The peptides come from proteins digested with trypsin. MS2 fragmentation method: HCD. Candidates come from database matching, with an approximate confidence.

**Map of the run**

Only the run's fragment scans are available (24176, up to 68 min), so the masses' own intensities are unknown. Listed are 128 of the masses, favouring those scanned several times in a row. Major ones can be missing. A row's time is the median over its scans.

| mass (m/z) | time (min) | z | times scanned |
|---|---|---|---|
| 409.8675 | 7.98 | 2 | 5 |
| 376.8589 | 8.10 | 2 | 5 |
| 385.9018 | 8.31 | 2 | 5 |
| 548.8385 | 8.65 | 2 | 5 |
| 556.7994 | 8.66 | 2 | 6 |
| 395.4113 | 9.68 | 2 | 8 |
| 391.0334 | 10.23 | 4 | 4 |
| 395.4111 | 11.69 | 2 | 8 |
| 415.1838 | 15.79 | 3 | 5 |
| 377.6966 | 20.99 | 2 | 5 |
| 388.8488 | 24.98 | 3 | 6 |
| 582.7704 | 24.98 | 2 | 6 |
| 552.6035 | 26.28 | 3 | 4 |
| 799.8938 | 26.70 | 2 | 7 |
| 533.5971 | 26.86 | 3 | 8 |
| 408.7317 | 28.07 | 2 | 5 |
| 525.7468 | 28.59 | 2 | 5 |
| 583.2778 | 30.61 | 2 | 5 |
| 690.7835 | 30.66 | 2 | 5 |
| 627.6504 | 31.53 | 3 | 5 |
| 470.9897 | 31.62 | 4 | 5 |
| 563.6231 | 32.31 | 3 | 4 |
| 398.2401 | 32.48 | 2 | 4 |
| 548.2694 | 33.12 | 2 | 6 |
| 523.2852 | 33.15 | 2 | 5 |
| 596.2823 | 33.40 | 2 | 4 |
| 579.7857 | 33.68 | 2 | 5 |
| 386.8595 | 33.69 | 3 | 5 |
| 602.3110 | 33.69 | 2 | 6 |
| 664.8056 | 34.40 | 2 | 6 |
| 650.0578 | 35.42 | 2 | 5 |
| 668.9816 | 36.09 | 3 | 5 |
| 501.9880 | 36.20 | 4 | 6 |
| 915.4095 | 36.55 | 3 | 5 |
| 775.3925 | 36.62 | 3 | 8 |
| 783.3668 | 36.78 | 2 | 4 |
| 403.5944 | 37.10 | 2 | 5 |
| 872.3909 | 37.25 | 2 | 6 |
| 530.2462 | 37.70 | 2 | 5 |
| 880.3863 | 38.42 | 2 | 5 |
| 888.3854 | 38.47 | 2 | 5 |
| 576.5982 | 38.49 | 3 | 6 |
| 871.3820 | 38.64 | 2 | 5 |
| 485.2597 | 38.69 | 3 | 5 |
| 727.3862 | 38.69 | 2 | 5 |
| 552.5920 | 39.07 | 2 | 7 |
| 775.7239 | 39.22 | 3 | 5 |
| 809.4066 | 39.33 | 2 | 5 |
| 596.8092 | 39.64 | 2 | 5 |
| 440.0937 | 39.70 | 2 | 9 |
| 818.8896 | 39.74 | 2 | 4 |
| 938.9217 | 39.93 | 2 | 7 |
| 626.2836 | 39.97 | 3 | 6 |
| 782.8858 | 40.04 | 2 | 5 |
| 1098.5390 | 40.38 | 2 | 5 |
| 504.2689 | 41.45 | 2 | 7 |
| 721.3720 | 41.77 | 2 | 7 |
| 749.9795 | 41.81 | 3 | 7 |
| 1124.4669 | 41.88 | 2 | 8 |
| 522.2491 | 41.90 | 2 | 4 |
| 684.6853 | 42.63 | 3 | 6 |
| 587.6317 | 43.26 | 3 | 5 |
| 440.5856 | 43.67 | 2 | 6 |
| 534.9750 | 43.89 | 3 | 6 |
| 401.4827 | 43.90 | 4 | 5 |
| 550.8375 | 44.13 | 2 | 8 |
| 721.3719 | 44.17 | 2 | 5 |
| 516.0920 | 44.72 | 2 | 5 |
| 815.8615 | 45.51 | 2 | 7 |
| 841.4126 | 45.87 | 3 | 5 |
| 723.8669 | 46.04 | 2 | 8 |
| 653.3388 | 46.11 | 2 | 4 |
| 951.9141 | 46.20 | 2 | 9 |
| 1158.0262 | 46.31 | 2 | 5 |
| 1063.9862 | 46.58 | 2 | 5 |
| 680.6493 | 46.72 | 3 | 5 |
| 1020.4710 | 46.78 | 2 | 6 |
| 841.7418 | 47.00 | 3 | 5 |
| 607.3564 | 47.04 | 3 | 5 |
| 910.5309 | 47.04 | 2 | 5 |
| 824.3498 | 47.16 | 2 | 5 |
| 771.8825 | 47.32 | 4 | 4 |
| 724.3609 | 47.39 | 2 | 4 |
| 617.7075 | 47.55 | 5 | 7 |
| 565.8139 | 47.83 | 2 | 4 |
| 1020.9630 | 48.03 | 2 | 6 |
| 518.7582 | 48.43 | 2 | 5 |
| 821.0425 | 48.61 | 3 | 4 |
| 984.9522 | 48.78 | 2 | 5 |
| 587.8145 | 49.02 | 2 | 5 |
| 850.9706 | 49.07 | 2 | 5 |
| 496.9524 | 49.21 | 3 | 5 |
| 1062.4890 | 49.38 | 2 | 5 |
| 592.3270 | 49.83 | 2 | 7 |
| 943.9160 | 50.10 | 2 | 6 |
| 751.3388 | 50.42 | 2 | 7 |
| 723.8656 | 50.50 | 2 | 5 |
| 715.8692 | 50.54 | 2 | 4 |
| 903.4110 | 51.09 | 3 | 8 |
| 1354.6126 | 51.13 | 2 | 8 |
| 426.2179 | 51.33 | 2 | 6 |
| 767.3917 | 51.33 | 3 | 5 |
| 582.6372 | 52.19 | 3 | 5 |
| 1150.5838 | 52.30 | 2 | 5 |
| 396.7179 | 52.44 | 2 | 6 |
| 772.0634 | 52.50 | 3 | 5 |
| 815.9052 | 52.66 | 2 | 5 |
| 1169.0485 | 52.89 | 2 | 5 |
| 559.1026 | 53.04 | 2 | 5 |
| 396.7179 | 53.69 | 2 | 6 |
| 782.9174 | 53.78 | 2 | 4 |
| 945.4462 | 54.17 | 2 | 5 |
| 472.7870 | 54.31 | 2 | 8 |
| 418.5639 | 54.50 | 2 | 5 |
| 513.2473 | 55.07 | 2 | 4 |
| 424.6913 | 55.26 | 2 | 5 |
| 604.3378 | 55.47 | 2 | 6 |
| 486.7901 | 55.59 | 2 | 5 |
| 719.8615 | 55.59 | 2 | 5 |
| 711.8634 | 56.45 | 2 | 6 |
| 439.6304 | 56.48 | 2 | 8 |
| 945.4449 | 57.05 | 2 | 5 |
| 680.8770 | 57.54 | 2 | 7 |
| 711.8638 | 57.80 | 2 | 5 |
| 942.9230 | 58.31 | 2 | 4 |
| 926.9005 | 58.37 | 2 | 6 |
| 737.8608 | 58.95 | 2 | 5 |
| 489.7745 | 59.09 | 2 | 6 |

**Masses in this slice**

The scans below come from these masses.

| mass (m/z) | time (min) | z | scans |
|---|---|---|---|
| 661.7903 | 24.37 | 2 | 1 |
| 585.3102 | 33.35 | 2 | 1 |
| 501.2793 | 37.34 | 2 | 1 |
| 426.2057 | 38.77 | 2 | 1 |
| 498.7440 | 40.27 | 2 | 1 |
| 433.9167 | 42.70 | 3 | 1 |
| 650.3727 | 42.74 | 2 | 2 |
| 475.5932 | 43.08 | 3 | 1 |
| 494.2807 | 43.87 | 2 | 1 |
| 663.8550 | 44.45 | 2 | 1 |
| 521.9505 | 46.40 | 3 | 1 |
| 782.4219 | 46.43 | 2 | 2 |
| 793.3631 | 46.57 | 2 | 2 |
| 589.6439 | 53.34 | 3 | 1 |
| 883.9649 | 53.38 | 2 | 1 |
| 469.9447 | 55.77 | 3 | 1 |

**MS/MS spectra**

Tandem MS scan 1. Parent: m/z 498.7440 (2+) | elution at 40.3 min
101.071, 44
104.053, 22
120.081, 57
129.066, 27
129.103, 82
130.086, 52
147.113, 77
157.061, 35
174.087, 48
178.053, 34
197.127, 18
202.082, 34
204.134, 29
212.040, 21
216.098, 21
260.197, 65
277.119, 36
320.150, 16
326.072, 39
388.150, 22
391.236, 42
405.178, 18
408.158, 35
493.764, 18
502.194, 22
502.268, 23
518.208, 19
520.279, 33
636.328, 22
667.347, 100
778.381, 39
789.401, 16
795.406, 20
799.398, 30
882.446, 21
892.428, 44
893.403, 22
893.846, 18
Match: NSQFEMLK, 0.99
Explained peaks: 101.071 -> Q immonium | 104.053 -> M immonium | 120.081 -> F immonium | 129.103 -> y1-H2O | 130.086 -> y1-NH3 | 147.113 -> y1 | 174.087 -> a2 | 202.082 -> b2 | 216.098 -> int. SQ | 260.197 -> y2 | 277.119 -> int. FE | 391.236 -> y3 | 405.178 -> int. QFE | 408.158 -> int. FEM | 502.268 -> y4-H2O | 520.279 -> y4 | 667.347 -> y5 | 778.381 -> y6-NH3 | 795.406 -> y6 | 882.446 -> y7

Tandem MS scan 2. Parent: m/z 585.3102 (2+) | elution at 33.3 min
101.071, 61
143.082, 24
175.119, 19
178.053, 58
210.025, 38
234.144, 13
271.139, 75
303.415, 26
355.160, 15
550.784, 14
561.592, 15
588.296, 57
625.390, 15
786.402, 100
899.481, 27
Match: AAQLPTPAADSK, 0.90
Explained peaks: 101.071 -> Q immonium | 143.082 -> b2 | 234.144 -> y2 | 271.139 -> b3 | 355.160 -> int. PAAD | 588.296 -> y6 | 786.402 -> y8 | 899.481 -> y9

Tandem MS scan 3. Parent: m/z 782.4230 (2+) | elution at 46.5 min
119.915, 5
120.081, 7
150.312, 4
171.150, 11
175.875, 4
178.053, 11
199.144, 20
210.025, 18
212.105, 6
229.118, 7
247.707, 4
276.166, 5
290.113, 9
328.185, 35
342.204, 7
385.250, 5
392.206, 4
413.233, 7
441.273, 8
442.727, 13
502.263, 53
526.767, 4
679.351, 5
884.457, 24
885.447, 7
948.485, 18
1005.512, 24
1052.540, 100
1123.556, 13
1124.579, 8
Match: VVEIAPAPGLDPETR, 0.99
Explained peaks: 171.150 -> a2 | 199.144 -> b2 | 229.118 -> int. VE | 276.166 -> y2 | 328.185 -> b3 | 342.204 -> int. VEI | 441.273 -> b4 | 442.727 -> y8++ | 502.263 -> y4 | 526.767 -> y10++ | 884.457 -> y8 | 1052.540 -> y10 | 1123.556 -> y11

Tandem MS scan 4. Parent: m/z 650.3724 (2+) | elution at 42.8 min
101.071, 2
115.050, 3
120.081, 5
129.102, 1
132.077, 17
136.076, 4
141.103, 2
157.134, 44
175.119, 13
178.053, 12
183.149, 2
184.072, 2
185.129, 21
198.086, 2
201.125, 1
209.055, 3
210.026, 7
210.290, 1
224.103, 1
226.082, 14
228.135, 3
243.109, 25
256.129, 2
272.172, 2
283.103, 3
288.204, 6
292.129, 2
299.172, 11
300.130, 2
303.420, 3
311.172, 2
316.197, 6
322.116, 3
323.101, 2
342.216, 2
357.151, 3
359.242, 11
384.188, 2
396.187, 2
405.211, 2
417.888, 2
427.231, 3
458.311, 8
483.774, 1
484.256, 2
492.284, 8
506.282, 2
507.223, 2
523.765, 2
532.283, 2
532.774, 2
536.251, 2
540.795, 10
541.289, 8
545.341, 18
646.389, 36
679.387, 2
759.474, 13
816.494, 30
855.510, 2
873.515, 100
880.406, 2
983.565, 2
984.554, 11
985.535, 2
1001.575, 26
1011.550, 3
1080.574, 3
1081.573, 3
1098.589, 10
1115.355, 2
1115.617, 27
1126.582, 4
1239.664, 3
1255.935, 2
Match: AINQGGLTSVALR, 0.99
Explained peaks: 101.071 -> Q immonium | 115.050 -> int. GG | 157.134 -> a2 | 175.119 -> y1 | 185.129 -> b2 | 228.135 -> int. IN | 243.109 -> int. NQ | 288.204 -> y2 | 299.172 -> b3 | 300.130 -> int. NQG | 342.216 -> y3-NH3 | 357.151 -> int. NQGG | 359.242 -> y3 | 427.231 -> b4 | 458.311 -> y4 | 484.256 -> b5 | 492.284 -> y10-H2O++ | 545.341 -> y5 | 646.389 -> y6 | 759.474 -> y7 | 816.494 -> y8 | 855.510 -> y9-H2O | 873.515 -> y9 | 983.565 -> y10-H2O | 984.554 -> y10-NH3 | 1001.575 -> y10 | 1098.589 -> y11-NH3 | 1115.617 -> y11

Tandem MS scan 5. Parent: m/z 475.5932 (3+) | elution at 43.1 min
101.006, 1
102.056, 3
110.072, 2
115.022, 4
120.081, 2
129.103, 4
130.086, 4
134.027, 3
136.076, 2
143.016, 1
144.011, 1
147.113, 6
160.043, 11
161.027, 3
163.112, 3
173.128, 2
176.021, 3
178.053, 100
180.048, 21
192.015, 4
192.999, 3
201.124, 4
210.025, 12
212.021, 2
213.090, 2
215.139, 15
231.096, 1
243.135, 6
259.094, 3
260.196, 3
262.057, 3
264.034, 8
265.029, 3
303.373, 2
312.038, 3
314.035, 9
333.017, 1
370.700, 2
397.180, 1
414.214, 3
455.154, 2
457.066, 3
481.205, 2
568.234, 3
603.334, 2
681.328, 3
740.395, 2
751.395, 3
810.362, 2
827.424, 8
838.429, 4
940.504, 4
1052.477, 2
Match: LEELISHDDIIK, 0.99
Explained peaks: 102.056 -> E immonium | 110.072 -> H immonium | 129.103 -> y1-H2O | 130.086 -> y1-NH3 | 147.113 -> y1 | 215.139 -> a2 | 243.135 -> b2 | 260.196 -> y2 | 370.700 -> y6++ | 414.214 -> y7++ | 603.334 -> y5 | 740.395 -> y6 | 827.424 -> y7 | 940.504 -> y8 | 1052.477 -> b9

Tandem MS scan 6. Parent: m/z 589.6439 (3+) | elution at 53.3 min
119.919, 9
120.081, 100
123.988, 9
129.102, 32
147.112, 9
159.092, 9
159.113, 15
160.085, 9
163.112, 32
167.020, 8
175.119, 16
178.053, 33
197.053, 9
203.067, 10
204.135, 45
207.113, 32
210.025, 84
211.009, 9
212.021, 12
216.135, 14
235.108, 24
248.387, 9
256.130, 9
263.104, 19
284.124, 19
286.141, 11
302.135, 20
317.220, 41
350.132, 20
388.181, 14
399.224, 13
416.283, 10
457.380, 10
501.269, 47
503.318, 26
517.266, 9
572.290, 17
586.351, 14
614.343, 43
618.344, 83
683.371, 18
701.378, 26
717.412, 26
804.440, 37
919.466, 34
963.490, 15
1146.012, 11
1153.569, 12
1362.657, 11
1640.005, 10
Match: SKGDLISFDSVDSVLGK, 0.99
Explained peaks: 120.081 -> F immonium | 129.102 -> y1-H2O | 147.112 -> y1 | 159.113 -> y3++ | 203.067 -> int. DS | 204.135 -> y2 | 207.113 -> int. SF-CO | 216.135 -> b2 | 235.108 -> int. SF | 256.130 -> b3-NH3 | 263.104 -> int. FD | 284.124 -> int. DSV-H2O | 286.141 -> int. GDL | 302.135 -> int. DSV | 317.220 -> y3 | 350.132 -> int. SFD | 388.181 -> b4 | 399.224 -> int. GDLI | 416.283 -> y4 | 501.269 -> b5 | 503.318 -> y5 | 586.351 -> a6 | 614.343 -> b6 | 618.344 -> y6 | 683.371 -> b7-H2O | 701.378 -> b7 | 717.412 -> y7 | 804.440 -> y8 | 919.466 -> y9 | 963.490 -> b9 | 1153.569 -> y11

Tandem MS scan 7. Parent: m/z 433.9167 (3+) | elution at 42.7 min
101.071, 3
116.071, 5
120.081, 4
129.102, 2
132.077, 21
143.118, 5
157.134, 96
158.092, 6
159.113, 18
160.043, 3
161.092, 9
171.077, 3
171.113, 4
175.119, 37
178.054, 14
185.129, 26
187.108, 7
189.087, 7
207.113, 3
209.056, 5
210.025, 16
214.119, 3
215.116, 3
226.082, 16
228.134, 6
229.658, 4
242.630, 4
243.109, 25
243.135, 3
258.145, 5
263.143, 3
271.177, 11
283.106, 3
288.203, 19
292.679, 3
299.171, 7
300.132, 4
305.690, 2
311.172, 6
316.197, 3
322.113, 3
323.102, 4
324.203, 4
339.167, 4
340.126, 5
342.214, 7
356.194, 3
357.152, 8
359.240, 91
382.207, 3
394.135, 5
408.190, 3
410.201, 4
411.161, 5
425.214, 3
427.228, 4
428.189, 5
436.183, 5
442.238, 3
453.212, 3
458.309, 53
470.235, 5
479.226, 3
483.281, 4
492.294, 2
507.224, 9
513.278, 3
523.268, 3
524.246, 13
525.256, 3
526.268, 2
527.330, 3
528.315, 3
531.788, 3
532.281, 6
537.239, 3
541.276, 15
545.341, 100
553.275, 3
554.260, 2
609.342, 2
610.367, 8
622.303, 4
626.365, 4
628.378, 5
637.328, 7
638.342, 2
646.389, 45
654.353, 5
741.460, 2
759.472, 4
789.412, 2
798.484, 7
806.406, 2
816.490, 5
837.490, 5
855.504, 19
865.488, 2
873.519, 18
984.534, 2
The same neutral mass as scan 4, at another charge and at about the same time. The peaks in common include scan 4's y2, y3, y4, y5, y6, y7, y8 and y9.
Match: AINQGGLTSVALR, 0.99
Explained peaks: 101.071 -> Q immonium | 143.118 -> int. GL-CO | 157.134 -> a2 | 158.092 -> y1-NH3 | 159.113 -> int. SV-CO | 161.092 -> int. TS-CO | 171.077 -> int. TS-H2O | 171.113 -> int. GL | 175.119 -> y1 | 185.129 -> b2 | 187.108 -> int. SV | 189.087 -> int. TS | 215.116 -> int. NQ-CO | 228.134 -> int. IN | 229.658 -> y4++ | 243.109 -> int. NQ | 258.145 -> int. SVA | 271.177 -> a3 | 288.203 -> y2 | 299.171 -> b3 | 300.132 -> int. NQG | 342.214 -> y3-NH3 | 356.194 -> int. INQ | 357.152 -> int. NQGG | 359.240 -> y3 | 410.201 -> b4-NH3 | 427.228 -> b4 | 458.309 -> y4 | 492.294 -> y10-H2O++ | 513.278 -> a6 | 523.268 -> b6-H2O | 524.246 -> b6-NH3 | 527.330 -> y5-H2O | 528.315 -> y5-NH3 | 541.276 -> b6 | 545.341 -> y5 | 626.365 -> a7 | 628.378 -> y6-H2O | 637.328 -> b7-NH3 | 646.389 -> y6 | 654.353 -> b7 | 741.460 -> y7-H2O | 759.472 -> y7 | 798.484 -> y8-H2O | 816.490 -> y8 | 855.504 -> y9-H2O | 873.519 -> y9 | 984.534 -> y10-NH3

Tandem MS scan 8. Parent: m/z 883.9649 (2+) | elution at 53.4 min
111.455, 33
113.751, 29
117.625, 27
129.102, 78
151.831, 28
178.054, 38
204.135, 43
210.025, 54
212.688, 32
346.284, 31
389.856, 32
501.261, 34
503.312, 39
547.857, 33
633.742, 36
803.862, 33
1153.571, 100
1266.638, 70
Same neutral mass as scan 6, at another charge and at about the same time. The peaks in common include that scan's b5, y2, y5 and y11.
Match: SKGDLISFDSVDSVLGK, 0.90
Explained peaks: 129.102 -> y1-H2O | 204.135 -> y2 | 501.261 -> b5 | 503.312 -> y5 | 1153.571 -> y11 | 1266.638 -> y12

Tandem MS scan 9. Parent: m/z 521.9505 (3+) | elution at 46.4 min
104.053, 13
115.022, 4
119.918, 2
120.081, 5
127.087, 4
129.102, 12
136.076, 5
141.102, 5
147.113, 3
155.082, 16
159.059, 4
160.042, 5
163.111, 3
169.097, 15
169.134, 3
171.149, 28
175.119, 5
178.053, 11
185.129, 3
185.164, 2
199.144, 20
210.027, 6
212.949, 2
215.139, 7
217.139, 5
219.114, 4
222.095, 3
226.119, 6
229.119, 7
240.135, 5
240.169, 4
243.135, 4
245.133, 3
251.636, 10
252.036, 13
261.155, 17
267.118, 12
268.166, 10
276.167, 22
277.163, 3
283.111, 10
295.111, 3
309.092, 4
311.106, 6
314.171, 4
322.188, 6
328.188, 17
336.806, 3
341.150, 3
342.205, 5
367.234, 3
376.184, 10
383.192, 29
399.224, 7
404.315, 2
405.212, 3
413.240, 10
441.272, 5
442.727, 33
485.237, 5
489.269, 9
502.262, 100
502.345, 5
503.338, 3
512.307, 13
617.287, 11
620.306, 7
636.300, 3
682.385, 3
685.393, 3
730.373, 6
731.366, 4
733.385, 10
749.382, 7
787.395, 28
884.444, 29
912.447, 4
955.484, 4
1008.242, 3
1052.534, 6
The same neutral mass as scan 3, in a different charge state and at about the same time. Recurring here: that scan's b2, b3, b4, y2, y4, y8, y8++ and y10.
Match: VVEIAPAPGLDPETR, 0.99
Explained peaks: 127.087 -> int. PG-CO | 141.102 -> int. AP-CO | 155.082 -> int. PG | 169.097 -> int. AP | 171.149 -> a2 | 175.119 -> y1 | 185.129 -> int. IA | 199.144 -> b2 | 215.139 -> int. EI-CO | 226.119 -> int. APG | 229.119 -> int. VE | 240.135 -> int. APA | 243.135 -> int. EI | 251.636 -> y4++ | 268.166 -> int. PGL | 276.167 -> y2 | 314.171 -> int. EIA | 328.188 -> b3 | 342.205 -> int. VEI | 383.192 -> int. PGLD | 405.212 -> y3 | 413.240 -> int. VEIA | 441.272 -> b4 | 442.727 -> y8++ | 485.237 -> y4-NH3 | 502.262 -> y4 | 512.307 -> b5 | 617.287 -> y5 | 730.373 -> y6 | 787.395 -> y7 | 884.444 -> y8 | 955.484 -> y9 | 1052.534 -> y10

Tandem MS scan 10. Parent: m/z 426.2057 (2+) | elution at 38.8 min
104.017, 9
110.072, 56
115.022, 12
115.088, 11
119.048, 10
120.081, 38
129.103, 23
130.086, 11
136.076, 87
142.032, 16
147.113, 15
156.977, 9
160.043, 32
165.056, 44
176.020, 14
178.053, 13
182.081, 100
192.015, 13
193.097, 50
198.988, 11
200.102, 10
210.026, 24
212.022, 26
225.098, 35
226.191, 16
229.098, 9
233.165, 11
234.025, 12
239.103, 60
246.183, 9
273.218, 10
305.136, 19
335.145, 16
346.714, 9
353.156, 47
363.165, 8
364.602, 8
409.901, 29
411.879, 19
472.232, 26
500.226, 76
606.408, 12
Match: HSQFIGY, 0.90
Explained peaks: 110.072 -> H immonium | 120.081 -> F immonium | 136.076 -> Y immonium | 182.081 -> y1 | 225.098 -> b2 | 239.103 -> y2 | 335.145 -> b3-H2O | 353.156 -> b3 | 363.165 -> int. SQF | 472.232 -> a4 | 500.226 -> b4

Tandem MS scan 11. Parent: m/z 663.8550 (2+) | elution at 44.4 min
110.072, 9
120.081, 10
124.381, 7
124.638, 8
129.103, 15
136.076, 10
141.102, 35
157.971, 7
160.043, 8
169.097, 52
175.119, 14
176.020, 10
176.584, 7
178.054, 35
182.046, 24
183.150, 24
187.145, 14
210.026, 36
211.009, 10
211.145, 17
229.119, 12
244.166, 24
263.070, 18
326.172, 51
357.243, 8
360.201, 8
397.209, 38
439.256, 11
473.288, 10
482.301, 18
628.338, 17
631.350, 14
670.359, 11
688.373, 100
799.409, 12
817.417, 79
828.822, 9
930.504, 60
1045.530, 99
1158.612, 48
Match: APLDLEGGTLGQR, 0.99
Explained peaks: 141.102 -> a2 | 169.097 -> b2 | 175.119 -> y1 | 183.150 -> int. PL-CO | 211.145 -> int. PL | 229.119 -> int. LD | 326.172 -> int. PLD | 360.201 -> y3 | 397.209 -> b4 | 439.256 -> int. PLDL | 473.288 -> y4 | 628.338 -> y12++ | 631.350 -> y6 | 670.359 -> y7-H2O | 688.373 -> y7 | 799.409 -> y8-H2O | 817.417 -> y8 | 930.504 -> y9 | 1045.530 -> y10 | 1158.612 -> y11

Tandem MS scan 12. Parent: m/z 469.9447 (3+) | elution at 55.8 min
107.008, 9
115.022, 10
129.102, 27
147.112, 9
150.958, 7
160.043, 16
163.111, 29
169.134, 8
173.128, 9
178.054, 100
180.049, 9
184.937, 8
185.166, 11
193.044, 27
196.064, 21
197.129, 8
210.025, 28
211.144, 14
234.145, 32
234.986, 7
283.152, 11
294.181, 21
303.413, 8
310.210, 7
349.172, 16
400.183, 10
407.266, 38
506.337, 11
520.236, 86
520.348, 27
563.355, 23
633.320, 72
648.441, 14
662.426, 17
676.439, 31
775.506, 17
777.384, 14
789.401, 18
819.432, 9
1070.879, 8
Match: LPPVLVGVLGNDSK, 0.99
Explained peaks: 129.102 -> y1-H2O | 147.112 -> y1 | 169.134 -> int. PV-CO | 197.129 -> int. PV | 211.144 -> b2 | 234.145 -> y2 | 294.181 -> int. PPV | 310.210 -> int. PVL | 349.172 -> y3 | 400.183 -> int. LGND | 407.266 -> b4 | 506.337 -> int. PPVLV | 520.236 -> y5 | 520.348 -> b5 | 563.355 -> int. PPVLVG | 633.320 -> y6 | 648.441 -> a7 | 676.439 -> b7 | 775.506 -> b8 | 789.401 -> y8

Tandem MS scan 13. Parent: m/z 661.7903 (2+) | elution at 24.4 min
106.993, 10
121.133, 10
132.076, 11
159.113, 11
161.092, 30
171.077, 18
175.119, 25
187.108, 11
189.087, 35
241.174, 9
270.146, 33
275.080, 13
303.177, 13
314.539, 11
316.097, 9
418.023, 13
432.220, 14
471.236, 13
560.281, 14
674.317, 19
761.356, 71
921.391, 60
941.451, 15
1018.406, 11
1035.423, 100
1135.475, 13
Match: TSVNC(+57.02)SNQEQR, 0.99
Explained peaks: 159.113 -> int. SV-CO | 161.092 -> a2 | 171.077 -> b2-H2O | 175.119 -> y1 | 187.108 -> int. SV | 189.087 -> b2 | 270.146 -> b3-H2O | 275.080 -> int. NC(+57.02) | 303.177 -> y2 | 432.220 -> y3 | 560.281 -> y4 | 674.317 -> y5 | 761.356 -> y6 | 921.391 -> y7 | 1018.406 -> y8-NH3 | 1035.423 -> y8

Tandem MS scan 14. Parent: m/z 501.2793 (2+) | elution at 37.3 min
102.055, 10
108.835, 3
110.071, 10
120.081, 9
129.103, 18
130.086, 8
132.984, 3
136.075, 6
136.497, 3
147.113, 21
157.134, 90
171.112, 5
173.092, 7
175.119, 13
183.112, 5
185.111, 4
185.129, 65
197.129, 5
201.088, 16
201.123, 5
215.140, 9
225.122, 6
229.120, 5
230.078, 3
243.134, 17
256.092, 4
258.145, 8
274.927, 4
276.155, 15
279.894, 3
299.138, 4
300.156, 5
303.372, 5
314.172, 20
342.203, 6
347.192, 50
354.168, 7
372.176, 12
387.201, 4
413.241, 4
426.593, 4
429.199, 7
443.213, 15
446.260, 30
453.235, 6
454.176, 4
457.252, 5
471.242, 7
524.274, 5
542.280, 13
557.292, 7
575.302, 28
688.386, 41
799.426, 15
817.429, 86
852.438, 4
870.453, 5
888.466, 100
Match: IAELEVAEK, 0.99
Explained peaks: 102.055 -> E immonium | 129.103 -> y1-H2O | 130.086 -> y1-NH3 | 147.113 -> y1 | 157.134 -> a2 | 171.112 -> int. VA | 173.092 -> int. AE-CO | 185.129 -> b2 | 201.088 -> int. AE | 201.123 -> int. EV-CO | 215.140 -> int. EL-CO | 225.122 -> int. EL-H2O | 229.120 -> int. EV | 243.134 -> int. EL | 258.145 -> y2-H2O | 276.155 -> y2 | 300.156 -> int. EVA | 314.172 -> b3 | 342.203 -> int. LEV | 347.192 -> y3 | 354.168 -> int. ELE-H2O | 372.176 -> int. ELE | 413.241 -> int. LEVA | 429.199 -> int. EVAE | 443.213 -> int. AELE | 446.260 -> y4 | 471.242 -> int. ELEV | 557.292 -> y5-H2O | 575.302 -> y5 | 688.386 -> y6 | 799.426 -> y7-H2O | 817.429 -> y7 | 870.453 -> y8-H2O | 888.466 -> y8

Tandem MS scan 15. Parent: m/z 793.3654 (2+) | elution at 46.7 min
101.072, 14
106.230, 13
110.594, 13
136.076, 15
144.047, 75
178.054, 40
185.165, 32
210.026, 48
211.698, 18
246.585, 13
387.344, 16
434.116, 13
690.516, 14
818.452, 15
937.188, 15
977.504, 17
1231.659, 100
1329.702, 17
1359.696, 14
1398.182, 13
Match: no reliable match

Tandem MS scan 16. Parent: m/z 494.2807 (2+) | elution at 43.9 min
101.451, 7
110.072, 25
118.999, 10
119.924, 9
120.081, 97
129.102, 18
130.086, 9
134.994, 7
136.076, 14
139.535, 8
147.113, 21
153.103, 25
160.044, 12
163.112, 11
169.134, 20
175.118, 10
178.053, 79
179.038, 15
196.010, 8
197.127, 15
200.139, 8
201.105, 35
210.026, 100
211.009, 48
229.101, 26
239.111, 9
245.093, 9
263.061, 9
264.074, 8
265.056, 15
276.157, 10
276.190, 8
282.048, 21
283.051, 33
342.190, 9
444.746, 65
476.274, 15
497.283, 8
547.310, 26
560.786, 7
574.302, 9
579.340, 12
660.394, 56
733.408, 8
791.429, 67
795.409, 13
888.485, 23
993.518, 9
Match: VPMIASLEK, 0.99
Explained peaks: 129.102 -> y1-H2O | 130.086 -> y1-NH3 | 147.113 -> y1 | 169.134 -> a2 | 197.127 -> b2 | 276.157 -> y2 | 444.746 -> y8++ | 476.274 -> y4 | 547.310 -> y5 | 660.394 -> y6 | 791.429 -> y7 | 888.485 -> y8

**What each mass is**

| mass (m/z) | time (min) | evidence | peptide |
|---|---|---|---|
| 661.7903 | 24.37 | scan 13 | TSVNC(+57.02)SNQEQR |
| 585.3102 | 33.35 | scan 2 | AAQLPTPAADSK |
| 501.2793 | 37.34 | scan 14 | IAELEVAEK |
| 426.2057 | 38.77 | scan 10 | HSQFIGY |
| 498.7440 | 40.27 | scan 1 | NSQFEMLK |
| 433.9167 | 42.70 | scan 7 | AINQGGLTSVALR |
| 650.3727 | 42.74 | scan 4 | AINQGGLTSVALR |
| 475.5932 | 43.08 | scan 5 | LEELISHDDIIK |
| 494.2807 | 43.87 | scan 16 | VPMIASLEK |
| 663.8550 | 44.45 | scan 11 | APLDLEGGTLGQR |
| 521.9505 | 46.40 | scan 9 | VVEIAPAPGLDPETR |
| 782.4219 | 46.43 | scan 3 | VVEIAPAPGLDPETR |
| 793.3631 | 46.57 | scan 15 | not assigned |
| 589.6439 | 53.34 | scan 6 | SKGDLISFDSVDSVLGK |
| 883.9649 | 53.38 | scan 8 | SKGDLISFDSVDSVLGK |
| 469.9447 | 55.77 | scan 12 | LPPVLVGVLGNDSK |